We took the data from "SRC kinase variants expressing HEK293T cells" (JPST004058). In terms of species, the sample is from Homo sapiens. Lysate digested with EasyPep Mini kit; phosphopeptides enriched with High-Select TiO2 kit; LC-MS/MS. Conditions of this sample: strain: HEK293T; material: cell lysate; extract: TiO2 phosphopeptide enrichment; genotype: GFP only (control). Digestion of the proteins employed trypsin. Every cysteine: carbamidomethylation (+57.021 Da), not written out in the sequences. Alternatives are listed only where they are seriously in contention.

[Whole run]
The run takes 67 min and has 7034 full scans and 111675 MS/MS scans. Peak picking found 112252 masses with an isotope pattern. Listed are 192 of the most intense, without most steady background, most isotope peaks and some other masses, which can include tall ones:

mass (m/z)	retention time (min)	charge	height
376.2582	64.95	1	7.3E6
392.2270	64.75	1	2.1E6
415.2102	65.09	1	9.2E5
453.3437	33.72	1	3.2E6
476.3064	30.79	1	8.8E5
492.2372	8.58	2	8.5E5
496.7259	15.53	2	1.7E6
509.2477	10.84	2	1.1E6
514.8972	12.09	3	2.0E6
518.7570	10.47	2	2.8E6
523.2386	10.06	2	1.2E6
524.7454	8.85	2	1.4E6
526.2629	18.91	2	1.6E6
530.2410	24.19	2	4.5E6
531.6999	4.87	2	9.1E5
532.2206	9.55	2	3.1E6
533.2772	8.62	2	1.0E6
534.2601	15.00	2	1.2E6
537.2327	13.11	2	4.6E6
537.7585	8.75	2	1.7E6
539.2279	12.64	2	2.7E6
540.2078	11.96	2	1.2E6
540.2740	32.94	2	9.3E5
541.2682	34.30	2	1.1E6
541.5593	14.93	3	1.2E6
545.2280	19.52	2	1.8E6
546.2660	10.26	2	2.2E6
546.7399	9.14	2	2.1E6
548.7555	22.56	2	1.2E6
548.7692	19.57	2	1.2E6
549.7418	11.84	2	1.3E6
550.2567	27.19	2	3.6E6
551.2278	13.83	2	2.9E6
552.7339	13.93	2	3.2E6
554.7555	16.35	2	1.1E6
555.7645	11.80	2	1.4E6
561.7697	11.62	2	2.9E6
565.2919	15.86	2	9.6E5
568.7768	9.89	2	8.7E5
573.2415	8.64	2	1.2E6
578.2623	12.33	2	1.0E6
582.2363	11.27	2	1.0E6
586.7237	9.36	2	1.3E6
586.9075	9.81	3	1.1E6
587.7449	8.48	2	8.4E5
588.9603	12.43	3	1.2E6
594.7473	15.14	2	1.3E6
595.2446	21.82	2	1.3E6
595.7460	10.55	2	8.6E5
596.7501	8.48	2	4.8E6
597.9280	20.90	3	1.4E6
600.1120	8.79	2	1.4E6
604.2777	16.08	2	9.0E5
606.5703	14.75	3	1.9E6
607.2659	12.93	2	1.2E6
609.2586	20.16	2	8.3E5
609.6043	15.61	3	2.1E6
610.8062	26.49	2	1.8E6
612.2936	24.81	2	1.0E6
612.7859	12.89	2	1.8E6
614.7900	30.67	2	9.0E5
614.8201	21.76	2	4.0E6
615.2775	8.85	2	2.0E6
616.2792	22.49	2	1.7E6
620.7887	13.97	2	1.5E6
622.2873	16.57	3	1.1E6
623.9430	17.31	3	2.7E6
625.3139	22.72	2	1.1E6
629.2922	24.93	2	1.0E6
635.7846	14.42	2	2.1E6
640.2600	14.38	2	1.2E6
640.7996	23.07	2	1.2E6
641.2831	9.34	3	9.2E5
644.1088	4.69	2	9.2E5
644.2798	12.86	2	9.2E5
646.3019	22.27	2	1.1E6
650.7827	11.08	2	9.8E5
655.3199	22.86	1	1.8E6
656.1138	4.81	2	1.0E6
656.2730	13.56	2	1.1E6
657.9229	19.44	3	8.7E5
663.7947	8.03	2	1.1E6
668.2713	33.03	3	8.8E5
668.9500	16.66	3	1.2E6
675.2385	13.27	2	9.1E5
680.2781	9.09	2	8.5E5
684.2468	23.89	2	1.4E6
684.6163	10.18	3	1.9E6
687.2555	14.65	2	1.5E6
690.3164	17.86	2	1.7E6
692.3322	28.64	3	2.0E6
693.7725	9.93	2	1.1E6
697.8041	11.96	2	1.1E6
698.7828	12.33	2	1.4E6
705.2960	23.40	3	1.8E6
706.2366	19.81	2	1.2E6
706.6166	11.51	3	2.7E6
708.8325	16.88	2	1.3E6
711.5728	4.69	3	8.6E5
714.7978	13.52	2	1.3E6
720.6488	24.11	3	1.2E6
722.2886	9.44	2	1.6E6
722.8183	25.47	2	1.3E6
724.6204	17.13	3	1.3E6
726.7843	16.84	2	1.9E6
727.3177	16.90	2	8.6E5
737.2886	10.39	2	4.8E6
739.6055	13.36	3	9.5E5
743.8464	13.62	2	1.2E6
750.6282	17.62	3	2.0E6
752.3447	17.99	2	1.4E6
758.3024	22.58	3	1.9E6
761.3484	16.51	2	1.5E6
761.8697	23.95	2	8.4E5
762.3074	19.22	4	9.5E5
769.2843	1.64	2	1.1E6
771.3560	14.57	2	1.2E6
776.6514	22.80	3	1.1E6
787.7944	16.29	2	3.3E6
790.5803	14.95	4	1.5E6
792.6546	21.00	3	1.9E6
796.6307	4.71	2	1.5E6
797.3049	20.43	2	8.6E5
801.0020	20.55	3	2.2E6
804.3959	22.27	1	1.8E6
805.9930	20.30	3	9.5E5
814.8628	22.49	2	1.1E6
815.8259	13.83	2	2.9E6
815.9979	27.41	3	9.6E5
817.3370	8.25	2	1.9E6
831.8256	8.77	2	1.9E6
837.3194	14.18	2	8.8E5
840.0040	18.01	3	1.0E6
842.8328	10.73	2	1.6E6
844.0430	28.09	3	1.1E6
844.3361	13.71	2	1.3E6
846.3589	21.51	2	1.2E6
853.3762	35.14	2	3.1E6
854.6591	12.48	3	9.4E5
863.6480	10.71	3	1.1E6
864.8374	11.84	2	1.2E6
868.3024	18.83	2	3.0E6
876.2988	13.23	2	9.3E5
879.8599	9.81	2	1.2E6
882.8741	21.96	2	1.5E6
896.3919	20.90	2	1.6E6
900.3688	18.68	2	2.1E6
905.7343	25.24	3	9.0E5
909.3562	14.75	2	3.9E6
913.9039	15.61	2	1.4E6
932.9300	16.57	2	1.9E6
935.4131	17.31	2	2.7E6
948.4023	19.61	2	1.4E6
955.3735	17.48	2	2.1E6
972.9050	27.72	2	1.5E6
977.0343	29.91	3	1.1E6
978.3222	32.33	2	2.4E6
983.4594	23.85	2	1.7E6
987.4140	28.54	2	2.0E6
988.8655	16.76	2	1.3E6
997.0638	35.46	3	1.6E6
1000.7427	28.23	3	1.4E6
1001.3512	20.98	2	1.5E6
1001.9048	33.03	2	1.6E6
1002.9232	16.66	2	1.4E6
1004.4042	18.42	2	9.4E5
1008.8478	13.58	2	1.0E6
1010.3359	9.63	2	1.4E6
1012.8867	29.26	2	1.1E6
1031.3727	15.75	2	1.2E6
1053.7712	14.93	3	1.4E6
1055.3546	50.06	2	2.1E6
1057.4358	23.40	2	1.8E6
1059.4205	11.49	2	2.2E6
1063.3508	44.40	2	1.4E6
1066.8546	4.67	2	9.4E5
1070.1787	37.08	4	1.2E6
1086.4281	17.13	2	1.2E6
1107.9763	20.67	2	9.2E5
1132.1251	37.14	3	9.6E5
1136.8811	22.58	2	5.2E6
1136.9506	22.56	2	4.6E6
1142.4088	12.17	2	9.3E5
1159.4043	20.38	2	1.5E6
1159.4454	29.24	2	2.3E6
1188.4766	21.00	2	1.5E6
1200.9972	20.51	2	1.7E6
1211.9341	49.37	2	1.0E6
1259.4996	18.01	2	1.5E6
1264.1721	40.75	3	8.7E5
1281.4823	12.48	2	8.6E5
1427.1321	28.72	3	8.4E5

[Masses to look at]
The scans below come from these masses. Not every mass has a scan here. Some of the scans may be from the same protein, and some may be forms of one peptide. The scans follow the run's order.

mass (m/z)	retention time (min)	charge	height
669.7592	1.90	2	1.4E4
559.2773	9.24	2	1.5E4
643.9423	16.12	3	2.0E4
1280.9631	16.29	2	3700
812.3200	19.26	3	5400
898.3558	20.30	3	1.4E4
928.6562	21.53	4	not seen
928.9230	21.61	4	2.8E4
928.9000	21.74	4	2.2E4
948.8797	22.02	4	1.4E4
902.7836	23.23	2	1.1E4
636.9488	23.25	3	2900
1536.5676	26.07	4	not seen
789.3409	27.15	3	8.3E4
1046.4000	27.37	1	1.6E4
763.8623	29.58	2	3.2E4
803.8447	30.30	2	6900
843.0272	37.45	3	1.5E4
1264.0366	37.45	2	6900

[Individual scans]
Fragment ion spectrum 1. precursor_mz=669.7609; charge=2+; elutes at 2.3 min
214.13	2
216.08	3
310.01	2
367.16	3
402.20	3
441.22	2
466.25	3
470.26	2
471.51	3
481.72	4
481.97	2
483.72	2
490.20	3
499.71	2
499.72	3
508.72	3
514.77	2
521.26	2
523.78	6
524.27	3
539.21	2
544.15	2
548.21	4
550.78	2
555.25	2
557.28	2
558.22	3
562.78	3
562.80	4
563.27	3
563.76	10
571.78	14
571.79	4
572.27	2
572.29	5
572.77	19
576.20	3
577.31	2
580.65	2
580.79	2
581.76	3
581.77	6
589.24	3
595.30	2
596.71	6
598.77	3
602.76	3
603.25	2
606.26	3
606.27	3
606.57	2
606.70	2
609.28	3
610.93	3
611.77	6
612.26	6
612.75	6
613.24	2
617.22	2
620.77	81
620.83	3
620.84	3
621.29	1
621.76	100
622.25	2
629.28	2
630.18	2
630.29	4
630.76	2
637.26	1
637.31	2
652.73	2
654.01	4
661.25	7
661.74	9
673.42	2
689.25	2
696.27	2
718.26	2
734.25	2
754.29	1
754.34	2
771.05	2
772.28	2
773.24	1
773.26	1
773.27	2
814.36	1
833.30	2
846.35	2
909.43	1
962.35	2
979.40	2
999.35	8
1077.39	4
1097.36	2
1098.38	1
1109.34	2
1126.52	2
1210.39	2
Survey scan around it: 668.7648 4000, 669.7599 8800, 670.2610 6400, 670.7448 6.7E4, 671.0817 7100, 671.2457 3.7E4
Assignment: RS(ph)SRS(ph)VEDDK (35%) or RSS(ph)RS(ph)VEDDK (30%) or RS(ph)S(ph)RSVEDDK (30%)
Same sequence; the site is what is uncertain.
Source protein: Dual specificity protein kinase CLK3 (CLK3, P49761)
Ion assignments, assuming the first: 772.28 = y6+, 734.25 = b5+, 833.30 = b6+, 962.35 = b7+, 1077.39 = b8+, 596.71 = b9++, 979.40 = b8-H3PO4+, 620.77 = p-H3PO4++, 661.25 = p-NH3++

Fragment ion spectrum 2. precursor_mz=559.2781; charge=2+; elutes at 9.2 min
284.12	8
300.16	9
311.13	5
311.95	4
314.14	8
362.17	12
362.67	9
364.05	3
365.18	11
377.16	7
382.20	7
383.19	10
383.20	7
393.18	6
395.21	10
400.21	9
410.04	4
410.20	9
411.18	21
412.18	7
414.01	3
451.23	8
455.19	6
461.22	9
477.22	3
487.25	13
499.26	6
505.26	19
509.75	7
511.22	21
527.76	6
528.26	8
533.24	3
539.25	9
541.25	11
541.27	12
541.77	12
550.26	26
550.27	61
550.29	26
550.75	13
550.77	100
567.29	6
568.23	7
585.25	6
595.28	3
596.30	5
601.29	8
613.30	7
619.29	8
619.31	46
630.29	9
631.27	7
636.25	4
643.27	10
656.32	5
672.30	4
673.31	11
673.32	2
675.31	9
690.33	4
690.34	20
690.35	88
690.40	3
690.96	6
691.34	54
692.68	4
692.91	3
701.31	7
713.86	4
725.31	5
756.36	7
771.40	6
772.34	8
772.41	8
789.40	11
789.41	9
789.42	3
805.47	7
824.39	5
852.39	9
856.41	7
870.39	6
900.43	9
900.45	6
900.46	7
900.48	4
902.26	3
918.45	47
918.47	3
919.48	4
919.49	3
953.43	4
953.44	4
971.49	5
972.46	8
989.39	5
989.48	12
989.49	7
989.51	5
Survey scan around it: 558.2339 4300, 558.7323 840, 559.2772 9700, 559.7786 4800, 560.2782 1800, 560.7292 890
Assignment: QAEVANQETK (99%)
Source protein: Non-histone chromosomal protein HMG-14 (HMGN1, P05114)
Ion assignments: 505.26 = y4+, 619.31 = y5+, 690.34 = y6+, 789.41 = y7+, 395.21 = y7++, 918.45 = y8+, 989.49 = y9+, 499.26 = b5+, 613.30 = b6+, 870.39 = b8+, 487.25 = y4-H2O+, 601.29 = y5-H2O+, 673.31 = y6-NH3+, 771.40 = y7-H2O+, 900.45 = y8-H2O+, 971.49 = y9-H2O+, 972.46 = y9-NH3+, 311.13 = b3-H2O+, 410.20 = b4-H2O+, 411.18 = b4-NH3+, 595.28 = b6-H2O+, 852.39 = b8-H2O+, 953.43 = b9-H2O+, 550.27 = p-H2O++, 550.75 = p-NH3++

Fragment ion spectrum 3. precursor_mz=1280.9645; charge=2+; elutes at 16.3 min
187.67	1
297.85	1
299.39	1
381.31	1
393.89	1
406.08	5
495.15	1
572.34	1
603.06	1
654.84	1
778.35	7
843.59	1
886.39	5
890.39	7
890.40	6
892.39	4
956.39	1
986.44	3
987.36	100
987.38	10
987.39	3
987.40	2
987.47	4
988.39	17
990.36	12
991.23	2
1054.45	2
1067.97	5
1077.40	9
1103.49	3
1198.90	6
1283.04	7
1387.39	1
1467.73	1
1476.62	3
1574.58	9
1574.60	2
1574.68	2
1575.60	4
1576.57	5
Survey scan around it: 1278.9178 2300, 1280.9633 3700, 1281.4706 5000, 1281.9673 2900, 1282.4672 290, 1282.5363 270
Assignment: SHDEDSERCSDDGDNFFSFS(ph)K (25%) or SHDEDSERCSDDGDNFFS(ph)FSK (20%) or S(ph)HDEDSERCSDDGDNFFSFSK (15%)
Same sequence; the site is what is uncertain.
Source protein: Zinc finger protein 597 (ZNF597, Q96LX8), if the peptide is right
Ion assignments, assuming the first: 956.39 = b8+, 1198.90 = b20-H2O++

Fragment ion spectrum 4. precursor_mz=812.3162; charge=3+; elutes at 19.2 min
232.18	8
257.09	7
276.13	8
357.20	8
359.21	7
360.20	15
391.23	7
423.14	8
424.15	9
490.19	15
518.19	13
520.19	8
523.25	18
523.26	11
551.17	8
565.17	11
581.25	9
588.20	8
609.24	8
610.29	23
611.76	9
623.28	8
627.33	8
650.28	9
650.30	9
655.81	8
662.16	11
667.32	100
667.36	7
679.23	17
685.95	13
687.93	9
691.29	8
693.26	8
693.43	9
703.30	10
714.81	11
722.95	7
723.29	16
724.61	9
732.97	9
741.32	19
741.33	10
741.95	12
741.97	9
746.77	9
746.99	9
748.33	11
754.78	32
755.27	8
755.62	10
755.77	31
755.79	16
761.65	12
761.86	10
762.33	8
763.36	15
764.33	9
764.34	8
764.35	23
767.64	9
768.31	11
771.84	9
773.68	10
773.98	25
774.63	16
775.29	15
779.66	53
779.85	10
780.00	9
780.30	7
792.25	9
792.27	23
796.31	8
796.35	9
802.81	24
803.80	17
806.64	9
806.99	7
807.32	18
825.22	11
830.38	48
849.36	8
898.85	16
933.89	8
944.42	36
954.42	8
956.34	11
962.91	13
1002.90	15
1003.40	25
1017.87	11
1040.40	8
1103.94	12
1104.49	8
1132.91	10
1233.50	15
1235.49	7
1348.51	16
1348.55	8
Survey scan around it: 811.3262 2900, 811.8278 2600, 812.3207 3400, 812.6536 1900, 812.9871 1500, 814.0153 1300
Assignment: LGSGS(ph)SAAS(ph)EEEEEEEEPPRR (35%) or LGSGSS(ph)AAS(ph)EEEEEEEEPPRR (30%) or LGS(ph)GSSAAS(ph)EEEEEEEEPPRR (15%) or LGSGS(ph)S(ph)AASEEEEEEEEPPRR (5%)
Same sequence; the site is what is uncertain.
Source protein: Kinesin-like protein KIF7 (KIF7, Q2M1P5)
Ion assignments, assuming the first: 650.30 = y10++, 714.81 = y11++, 933.89 = y15++, 1132.91 = y19++, 755.62 = y19+++, 849.36 = y14-H3PO4++, 1040.40 = y18-H3PO4++, 693.26 = b8-H2O+, 780.30 = b9-H3PO4+, 779.66 = p-H3PO4+++, 806.64 = p-NH3+++

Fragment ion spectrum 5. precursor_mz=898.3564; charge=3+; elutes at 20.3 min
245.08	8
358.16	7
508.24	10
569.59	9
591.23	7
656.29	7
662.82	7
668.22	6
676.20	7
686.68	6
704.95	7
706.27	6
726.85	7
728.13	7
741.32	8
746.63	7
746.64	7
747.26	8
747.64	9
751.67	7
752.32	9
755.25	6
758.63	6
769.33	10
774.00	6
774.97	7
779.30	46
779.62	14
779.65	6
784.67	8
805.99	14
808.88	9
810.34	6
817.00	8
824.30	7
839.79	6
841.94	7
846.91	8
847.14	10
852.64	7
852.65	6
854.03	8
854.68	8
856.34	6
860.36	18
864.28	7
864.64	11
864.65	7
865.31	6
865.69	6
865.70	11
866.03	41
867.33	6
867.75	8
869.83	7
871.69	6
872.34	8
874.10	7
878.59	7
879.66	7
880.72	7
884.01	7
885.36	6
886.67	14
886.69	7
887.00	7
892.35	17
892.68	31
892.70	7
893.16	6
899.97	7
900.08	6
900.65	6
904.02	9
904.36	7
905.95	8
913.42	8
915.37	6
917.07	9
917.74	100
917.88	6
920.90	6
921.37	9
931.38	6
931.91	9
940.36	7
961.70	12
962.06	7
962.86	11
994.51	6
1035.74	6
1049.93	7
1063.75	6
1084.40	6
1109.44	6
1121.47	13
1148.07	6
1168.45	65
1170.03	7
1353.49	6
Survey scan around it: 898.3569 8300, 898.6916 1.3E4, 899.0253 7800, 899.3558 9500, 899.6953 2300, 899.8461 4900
Assignment: EDLPAENGETKTEES(ph)PAS(ph)DEAGEK (70%) or EDLPAENGETKT(ph)EES(ph)PASDEAGEK (15%)
Same sequence; the site is what is uncertain.
Source protein: Non-histone chromosomal protein HMG-14 (HMGN1, P05114)
Ion assignments, assuming the first: 755.25 = y13++, 869.83 = y15++, 962.86 = y17++, 1084.40 = y19++, 1168.45 = y21++, 779.30 = y21+++, 817.00 = y22+++, 245.08 = b2+, 358.16 = b3+, 769.33 = b7+, 904.36 = b16++, 706.27 = y13-H3PO4++, 885.36 = y16-H3PO4++, 508.24 = b5-H2O+, 931.38 = b17-NH3++, 865.69 = p-H3PO4+++, 892.35 = p-H2O+++, 892.68 = p-H2O+++ iso1

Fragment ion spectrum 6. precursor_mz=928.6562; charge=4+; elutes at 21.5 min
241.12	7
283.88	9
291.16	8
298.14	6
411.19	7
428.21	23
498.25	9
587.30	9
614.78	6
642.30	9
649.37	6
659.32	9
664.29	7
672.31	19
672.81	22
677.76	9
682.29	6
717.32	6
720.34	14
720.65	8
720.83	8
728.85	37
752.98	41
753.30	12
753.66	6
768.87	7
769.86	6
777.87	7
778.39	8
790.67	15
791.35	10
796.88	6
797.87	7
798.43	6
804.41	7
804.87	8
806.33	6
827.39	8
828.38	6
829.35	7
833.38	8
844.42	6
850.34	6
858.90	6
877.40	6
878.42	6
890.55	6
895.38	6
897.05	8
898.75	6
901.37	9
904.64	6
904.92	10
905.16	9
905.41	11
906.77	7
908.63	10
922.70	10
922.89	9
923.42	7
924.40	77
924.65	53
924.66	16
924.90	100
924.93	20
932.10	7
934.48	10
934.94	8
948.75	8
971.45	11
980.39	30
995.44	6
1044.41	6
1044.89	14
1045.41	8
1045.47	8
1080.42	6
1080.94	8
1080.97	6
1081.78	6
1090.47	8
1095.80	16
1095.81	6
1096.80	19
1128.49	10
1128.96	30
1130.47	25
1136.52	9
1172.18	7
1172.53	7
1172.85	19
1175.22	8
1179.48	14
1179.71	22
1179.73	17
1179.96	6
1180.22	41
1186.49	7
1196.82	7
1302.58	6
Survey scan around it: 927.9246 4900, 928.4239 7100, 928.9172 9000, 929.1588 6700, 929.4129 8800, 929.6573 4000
Assignment: QAEVANQETKEDLPAENGETKTEES(ph)PASDEAGEK (30%) or QAEVANQETKEDLPAENGETKTEESPAS(ph)DEAGEK (15%) or QAEVANQETKEDLPAENGET(ph)KTEESPASDEAGEK (5%) or QAEVANQETKEDLPAENGETKT(ph)EESPASDEAGEK (5%)
Same sequence; the site is what is uncertain.
Source protein: Non-histone chromosomal protein HMG-14 (HMGN1, P05114), if the peptide is right
Ion assignments, assuming the first: 922.89 = y17++, 1044.41 = y19++, 1128.49 = y31+++, 428.21 = b4+, 971.45 = b9+, 672.31 = b12++, 728.85 = b13++, 877.40 = b16++, 995.44 = y19-H3PO4++, 411.19 = b4-NH3+, 720.34 = b13-NH3++, 768.87 = b14-NH3++, 924.40 = p-NH3++++, 672.81 = b12++ iso1, 924.65 = p-NH3++++ iso1, 924.66 = p-NH3++++ iso1, 924.90 = p-NH3++++ iso2

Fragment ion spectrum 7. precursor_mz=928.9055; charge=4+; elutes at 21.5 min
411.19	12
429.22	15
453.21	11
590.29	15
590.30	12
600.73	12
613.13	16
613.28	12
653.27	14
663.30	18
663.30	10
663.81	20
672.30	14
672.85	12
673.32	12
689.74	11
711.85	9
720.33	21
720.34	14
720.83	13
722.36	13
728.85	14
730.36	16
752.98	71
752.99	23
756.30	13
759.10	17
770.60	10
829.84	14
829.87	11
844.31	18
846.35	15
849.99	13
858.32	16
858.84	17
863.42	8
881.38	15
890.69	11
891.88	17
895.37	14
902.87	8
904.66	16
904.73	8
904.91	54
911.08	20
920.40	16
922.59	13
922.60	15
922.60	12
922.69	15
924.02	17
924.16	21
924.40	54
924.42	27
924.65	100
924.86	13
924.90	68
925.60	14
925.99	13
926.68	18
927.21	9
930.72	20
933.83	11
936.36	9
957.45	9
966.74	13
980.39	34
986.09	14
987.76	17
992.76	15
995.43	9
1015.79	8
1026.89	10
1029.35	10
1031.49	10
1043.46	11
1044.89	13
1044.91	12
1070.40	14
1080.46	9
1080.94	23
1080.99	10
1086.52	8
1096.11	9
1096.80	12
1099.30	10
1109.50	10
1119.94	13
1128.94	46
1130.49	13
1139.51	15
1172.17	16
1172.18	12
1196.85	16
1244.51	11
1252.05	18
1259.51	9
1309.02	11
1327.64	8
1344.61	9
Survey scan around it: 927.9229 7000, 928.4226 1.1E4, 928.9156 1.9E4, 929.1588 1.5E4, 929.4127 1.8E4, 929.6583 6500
Assignment: no peptide assigned

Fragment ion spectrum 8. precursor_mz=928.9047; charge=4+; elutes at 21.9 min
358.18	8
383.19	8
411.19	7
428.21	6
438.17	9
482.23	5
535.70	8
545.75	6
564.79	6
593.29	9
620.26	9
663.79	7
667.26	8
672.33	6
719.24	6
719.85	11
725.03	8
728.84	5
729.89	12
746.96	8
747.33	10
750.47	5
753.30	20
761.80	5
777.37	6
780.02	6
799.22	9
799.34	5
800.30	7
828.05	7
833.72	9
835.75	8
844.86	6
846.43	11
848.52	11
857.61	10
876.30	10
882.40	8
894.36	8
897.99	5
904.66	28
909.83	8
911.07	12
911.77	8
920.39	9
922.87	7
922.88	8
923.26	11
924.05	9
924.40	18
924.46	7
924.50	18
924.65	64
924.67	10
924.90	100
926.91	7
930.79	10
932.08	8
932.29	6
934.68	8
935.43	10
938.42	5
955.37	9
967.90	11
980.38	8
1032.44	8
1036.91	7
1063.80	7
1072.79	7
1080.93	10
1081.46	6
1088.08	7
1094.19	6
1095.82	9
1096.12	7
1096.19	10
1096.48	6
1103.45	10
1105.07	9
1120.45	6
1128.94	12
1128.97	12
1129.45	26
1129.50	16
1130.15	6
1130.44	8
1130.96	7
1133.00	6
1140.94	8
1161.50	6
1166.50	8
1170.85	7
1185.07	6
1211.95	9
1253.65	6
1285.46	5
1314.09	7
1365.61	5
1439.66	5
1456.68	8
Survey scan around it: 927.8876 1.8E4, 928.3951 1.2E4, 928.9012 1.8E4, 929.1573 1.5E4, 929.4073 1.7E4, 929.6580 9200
Assignment: QAEVANQETKEDLPAEN(deam)GETKTEESPAS(ph)DEAGEK (25%)
Source protein: Non-histone chromosomal protein HMG-14 (HMGN1, P05114), if the peptide is right
Ion assignments: 535.70 = y10++, 894.36 = y16++, 922.87 = y17++, 980.38 = y18++, 1128.97 = y21++, 428.21 = b4+, 1456.68 = b13+, 728.84 = b13++, 777.37 = b14++, 1365.61 = b25++, 1120.45 = y21-NH3++, 411.19 = b4-NH3+, 482.23 = b5-NH3+, 663.79 = b12-NH3++, 1439.66 = b13-NH3+, 719.85 = b13-H2O++, 924.40 = p-H2O++++, 924.65 = p-NH3++++, 924.90 = p-NH3++++ iso1

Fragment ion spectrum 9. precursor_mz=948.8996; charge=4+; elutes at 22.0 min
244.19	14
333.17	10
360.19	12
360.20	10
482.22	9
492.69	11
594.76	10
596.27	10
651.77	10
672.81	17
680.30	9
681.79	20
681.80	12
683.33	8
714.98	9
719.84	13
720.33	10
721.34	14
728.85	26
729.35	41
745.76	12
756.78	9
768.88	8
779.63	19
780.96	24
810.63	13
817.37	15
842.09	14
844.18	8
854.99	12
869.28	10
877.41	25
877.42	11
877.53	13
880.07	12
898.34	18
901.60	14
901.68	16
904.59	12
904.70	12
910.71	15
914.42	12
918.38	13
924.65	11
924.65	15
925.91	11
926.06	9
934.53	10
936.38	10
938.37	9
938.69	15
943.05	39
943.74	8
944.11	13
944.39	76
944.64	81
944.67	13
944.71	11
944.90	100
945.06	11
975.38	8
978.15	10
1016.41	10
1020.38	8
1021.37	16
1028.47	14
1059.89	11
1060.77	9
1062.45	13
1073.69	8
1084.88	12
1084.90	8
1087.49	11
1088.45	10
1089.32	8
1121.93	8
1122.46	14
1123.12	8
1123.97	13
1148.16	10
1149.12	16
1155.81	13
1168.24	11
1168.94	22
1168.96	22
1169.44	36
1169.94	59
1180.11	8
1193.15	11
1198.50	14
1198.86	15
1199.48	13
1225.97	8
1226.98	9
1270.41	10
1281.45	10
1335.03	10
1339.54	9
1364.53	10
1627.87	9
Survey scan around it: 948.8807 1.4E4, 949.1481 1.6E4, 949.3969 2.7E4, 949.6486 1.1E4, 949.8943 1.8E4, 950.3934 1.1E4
Assignment: unknown

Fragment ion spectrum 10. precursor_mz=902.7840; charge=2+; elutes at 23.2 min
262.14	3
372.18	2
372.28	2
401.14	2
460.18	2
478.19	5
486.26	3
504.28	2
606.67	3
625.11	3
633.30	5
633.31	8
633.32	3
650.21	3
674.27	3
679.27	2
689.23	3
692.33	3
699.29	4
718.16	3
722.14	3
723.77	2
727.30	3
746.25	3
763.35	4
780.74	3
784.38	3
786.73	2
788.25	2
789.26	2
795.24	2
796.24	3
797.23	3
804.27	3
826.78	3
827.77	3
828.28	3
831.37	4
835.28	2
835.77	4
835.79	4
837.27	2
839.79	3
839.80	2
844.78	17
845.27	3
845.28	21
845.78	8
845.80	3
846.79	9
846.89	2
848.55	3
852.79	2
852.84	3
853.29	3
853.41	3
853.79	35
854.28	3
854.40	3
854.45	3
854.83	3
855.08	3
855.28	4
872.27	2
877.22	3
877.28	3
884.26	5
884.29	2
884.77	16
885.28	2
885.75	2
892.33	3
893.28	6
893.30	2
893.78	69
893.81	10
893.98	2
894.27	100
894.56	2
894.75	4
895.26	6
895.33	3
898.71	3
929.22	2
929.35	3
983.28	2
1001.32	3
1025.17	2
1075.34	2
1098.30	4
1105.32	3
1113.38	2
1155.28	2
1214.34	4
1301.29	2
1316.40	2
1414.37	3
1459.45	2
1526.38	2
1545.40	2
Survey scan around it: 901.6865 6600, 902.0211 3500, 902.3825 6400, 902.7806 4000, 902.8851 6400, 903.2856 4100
Assignment: unknown

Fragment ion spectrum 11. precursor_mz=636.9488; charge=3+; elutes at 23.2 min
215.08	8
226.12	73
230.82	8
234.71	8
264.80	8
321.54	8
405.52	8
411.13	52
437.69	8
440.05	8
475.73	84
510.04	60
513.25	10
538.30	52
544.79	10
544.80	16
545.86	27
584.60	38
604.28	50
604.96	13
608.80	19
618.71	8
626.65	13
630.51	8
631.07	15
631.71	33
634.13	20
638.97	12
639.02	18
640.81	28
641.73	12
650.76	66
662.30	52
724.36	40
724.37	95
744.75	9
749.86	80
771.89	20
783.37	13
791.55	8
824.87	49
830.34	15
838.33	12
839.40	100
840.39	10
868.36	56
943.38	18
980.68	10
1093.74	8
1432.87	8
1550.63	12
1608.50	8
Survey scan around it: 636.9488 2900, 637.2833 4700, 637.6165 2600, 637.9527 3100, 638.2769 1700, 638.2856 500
Assignment: SRSTS(ph)DLDKDDASYLR (50%) or S(ph)RSTSDLDKDDASYLR (20%) or SRS(ph)TSDLDKDDASYLR (15%) or SRST(ph)SDLDKDDASYLR (5%)
Same sequence; the site is what is uncertain.
Source protein: Centrosomal protein of 192 kDa (CEP192, Q8TEP8)
Ion assignments, assuming the first: 538.30 = y4+, 724.36 = y6+, 839.40 = y7+, 650.76 = b11++, 475.73 = y8-NH3++, 604.28 = p-H3PO4+++

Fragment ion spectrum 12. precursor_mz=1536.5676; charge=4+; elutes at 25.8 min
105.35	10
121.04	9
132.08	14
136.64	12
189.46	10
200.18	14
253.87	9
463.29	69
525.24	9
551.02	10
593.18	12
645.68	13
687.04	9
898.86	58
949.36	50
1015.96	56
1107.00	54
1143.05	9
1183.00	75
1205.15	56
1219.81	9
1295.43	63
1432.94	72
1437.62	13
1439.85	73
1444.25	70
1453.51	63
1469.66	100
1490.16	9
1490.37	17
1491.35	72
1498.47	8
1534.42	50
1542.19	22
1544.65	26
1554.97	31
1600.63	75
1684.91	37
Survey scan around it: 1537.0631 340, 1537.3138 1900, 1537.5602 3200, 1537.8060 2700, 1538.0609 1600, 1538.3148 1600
Assignment: unknown

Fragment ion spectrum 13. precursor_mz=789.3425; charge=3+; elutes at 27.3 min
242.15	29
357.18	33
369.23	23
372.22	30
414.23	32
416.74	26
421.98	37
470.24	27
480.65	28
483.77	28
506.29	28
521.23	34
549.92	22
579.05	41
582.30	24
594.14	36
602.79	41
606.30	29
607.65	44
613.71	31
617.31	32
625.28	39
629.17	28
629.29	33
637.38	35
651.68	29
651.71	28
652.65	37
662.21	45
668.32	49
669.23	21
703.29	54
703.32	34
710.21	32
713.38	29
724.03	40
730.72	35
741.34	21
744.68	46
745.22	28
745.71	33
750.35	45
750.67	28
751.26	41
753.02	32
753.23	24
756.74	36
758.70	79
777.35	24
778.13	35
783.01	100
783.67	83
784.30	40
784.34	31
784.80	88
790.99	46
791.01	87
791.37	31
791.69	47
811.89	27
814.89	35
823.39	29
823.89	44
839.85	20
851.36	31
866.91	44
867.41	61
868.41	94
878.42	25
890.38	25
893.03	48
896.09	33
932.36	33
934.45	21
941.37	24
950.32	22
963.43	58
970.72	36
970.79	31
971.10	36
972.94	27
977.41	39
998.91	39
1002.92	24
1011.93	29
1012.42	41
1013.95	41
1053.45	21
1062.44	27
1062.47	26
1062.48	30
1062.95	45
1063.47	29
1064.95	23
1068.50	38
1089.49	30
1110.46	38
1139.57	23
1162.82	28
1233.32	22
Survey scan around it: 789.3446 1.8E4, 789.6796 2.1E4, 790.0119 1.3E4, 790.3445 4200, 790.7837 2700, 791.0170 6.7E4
Assignment: not identified

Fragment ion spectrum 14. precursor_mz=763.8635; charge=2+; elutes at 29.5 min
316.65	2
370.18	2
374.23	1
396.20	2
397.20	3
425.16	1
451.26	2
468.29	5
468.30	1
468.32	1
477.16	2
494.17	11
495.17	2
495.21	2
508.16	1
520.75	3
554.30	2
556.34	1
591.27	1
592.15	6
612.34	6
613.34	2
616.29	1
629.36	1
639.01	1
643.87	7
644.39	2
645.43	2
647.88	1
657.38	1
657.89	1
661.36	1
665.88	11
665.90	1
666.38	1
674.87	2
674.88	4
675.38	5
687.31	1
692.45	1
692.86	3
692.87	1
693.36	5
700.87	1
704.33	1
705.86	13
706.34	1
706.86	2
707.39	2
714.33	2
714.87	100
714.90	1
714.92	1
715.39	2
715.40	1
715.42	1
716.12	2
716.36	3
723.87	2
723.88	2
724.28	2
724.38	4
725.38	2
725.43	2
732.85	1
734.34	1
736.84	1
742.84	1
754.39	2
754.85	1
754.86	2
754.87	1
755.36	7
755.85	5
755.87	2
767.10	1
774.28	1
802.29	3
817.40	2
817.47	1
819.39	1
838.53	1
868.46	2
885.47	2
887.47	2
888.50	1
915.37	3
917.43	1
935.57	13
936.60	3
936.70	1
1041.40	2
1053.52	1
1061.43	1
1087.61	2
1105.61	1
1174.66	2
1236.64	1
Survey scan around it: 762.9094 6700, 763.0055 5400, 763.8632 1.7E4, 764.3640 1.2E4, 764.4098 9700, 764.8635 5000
Assignment: RS(ph)TS(ph)PIIGSPPVR (80%) or RST(ph)S(ph)PIIGSPPVR (15%)
Same sequence; the site is what is uncertain.
Source protein: Protein PAT1 homolog 1 (PATL1, Q86TB9)
Ion assignments, assuming the first: 468.29 = y4+, 612.34 = y6+, 725.43 = y7+, 838.53 = y8+, 935.57 = y9+, 425.16 = b3+, 592.15 = b4+, 802.29 = b6+, 915.37 = b7+, 451.26 = y4-NH3+, 494.17 = b4-H3PO4+, 704.33 = b6-H3PO4+, 817.40 = b7-H3PO4+, 714.87 = p-H3PO4++, 754.86 = p-H2O++, 755.36 = p-NH3++

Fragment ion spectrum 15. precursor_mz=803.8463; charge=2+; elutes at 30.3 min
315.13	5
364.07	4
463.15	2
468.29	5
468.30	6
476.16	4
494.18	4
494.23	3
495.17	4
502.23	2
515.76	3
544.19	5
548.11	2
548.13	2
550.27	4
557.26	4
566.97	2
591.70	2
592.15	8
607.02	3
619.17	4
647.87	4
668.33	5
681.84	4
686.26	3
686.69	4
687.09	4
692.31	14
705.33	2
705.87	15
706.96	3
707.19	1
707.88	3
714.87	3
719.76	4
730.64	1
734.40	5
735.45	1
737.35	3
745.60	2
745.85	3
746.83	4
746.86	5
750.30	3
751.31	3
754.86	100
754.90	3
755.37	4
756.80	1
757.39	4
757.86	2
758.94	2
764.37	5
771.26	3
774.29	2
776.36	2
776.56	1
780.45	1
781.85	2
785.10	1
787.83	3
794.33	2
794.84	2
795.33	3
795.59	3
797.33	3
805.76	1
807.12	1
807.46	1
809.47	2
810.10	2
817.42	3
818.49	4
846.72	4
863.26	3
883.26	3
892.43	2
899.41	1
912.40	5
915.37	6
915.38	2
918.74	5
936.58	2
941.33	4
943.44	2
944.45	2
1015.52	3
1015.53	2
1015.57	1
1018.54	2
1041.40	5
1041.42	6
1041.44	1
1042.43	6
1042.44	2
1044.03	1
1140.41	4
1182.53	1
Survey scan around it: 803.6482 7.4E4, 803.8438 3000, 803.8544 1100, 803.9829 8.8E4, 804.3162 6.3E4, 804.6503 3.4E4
Assignment: unidentified

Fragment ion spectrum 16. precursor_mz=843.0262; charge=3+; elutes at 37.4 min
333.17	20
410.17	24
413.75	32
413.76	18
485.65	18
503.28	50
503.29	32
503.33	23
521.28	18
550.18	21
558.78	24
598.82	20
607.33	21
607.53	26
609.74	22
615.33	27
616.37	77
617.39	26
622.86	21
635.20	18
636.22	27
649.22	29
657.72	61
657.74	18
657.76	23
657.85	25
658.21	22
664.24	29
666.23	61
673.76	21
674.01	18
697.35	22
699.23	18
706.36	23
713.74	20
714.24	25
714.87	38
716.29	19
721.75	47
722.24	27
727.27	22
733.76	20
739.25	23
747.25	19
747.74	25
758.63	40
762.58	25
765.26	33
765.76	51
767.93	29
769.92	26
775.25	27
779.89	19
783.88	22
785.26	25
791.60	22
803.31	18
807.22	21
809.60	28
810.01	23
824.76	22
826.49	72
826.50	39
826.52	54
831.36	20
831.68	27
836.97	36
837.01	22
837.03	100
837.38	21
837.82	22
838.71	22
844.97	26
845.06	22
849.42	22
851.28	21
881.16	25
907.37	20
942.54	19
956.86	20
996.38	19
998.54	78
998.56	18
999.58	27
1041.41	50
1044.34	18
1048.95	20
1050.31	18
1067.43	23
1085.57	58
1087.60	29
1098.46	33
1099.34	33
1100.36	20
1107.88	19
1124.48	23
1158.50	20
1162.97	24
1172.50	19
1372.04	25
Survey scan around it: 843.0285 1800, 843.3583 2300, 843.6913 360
Assignment: HGSGADSDY(ph)ENTQSGDPLLGLEGK (95%)
Source protein: ARF GTPase-activating protein GIT1 (GIT1, Q9Y2X7)
Ion assignments: 333.17 = y3+, 503.28 = y5+, 616.37 = y6+, 826.50 = y8+, 413.76 = y8++, 998.54 = y10+, 1085.57 = y11+, 607.33 = y12++, 657.85 = y13++, 714.87 = y14++, 410.17 = b5+, 727.27 = b8+, 485.65 = b9++, 1099.34 = b10+, 550.18 = b10++, 657.72 = b12++, 721.75 = b13++, 765.26 = b14++, 851.28 = b16++, 1041.41 = b20++, 598.82 = y12-NH3++, 706.36 = y14-NH3++, 1158.50 = y22-NH3++, 785.26 = b15-NH3++, 837.03 = p-H2O+++, 765.76 = b14++ iso1

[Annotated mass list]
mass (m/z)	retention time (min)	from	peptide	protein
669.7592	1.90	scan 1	RS(ph)SRS(ph)VEDDK (site uncertain)	CLK3
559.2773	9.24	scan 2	QAEVANQETK	HMGN1
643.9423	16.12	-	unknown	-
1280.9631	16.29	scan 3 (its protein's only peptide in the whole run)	SHDEDSERCSDDGDNFFSFS(ph)K (only a guess)	ZNF597, if the peptide is right (rests on one peptide)
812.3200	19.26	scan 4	LGSGS(ph)SAAS(ph)EEEEEEEEPPRR (site uncertain)	KIF7
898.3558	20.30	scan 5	EDLPAENGETKTEES(ph)PAS(ph)DEAGEK (site uncertain)	HMGN1
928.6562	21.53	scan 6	QAEVANQETKEDLPAENGETKTEES(ph)PASDEAGEK (only a guess)	HMGN1, if the peptide is right
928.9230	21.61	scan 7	unknown	-
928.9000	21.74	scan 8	QAEVANQETKEDLPAEN(deam)GETKTEESPAS(ph)DEAGEK (only a guess)	HMGN1, if the peptide is right
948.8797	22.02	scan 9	unknown	-
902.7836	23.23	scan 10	unknown	-
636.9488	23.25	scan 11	SRSTS(ph)DLDKDDASYLR (site uncertain)	CEP192
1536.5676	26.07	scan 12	unknown	-
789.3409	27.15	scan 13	unknown	-
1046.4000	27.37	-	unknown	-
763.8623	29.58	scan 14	RS(ph)TS(ph)PIIGSPPVR (site uncertain)	PATL1
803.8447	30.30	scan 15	unknown	-
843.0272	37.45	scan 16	HGSGADSDY(ph)ENTQSGDPLLGLEGK	GIT1
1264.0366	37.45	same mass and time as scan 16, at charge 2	HGSGADSDY(ph)ENTQSGDPLLGLEGK	GIT1

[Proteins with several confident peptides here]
- Scans 2 and 5: 2 peptides of Non-histone chromosomal protein HMG-14 (HMGN1, P05114). These scans cover residues 62-95 of its 100 residues. Scans 6 and 8 may belong here too.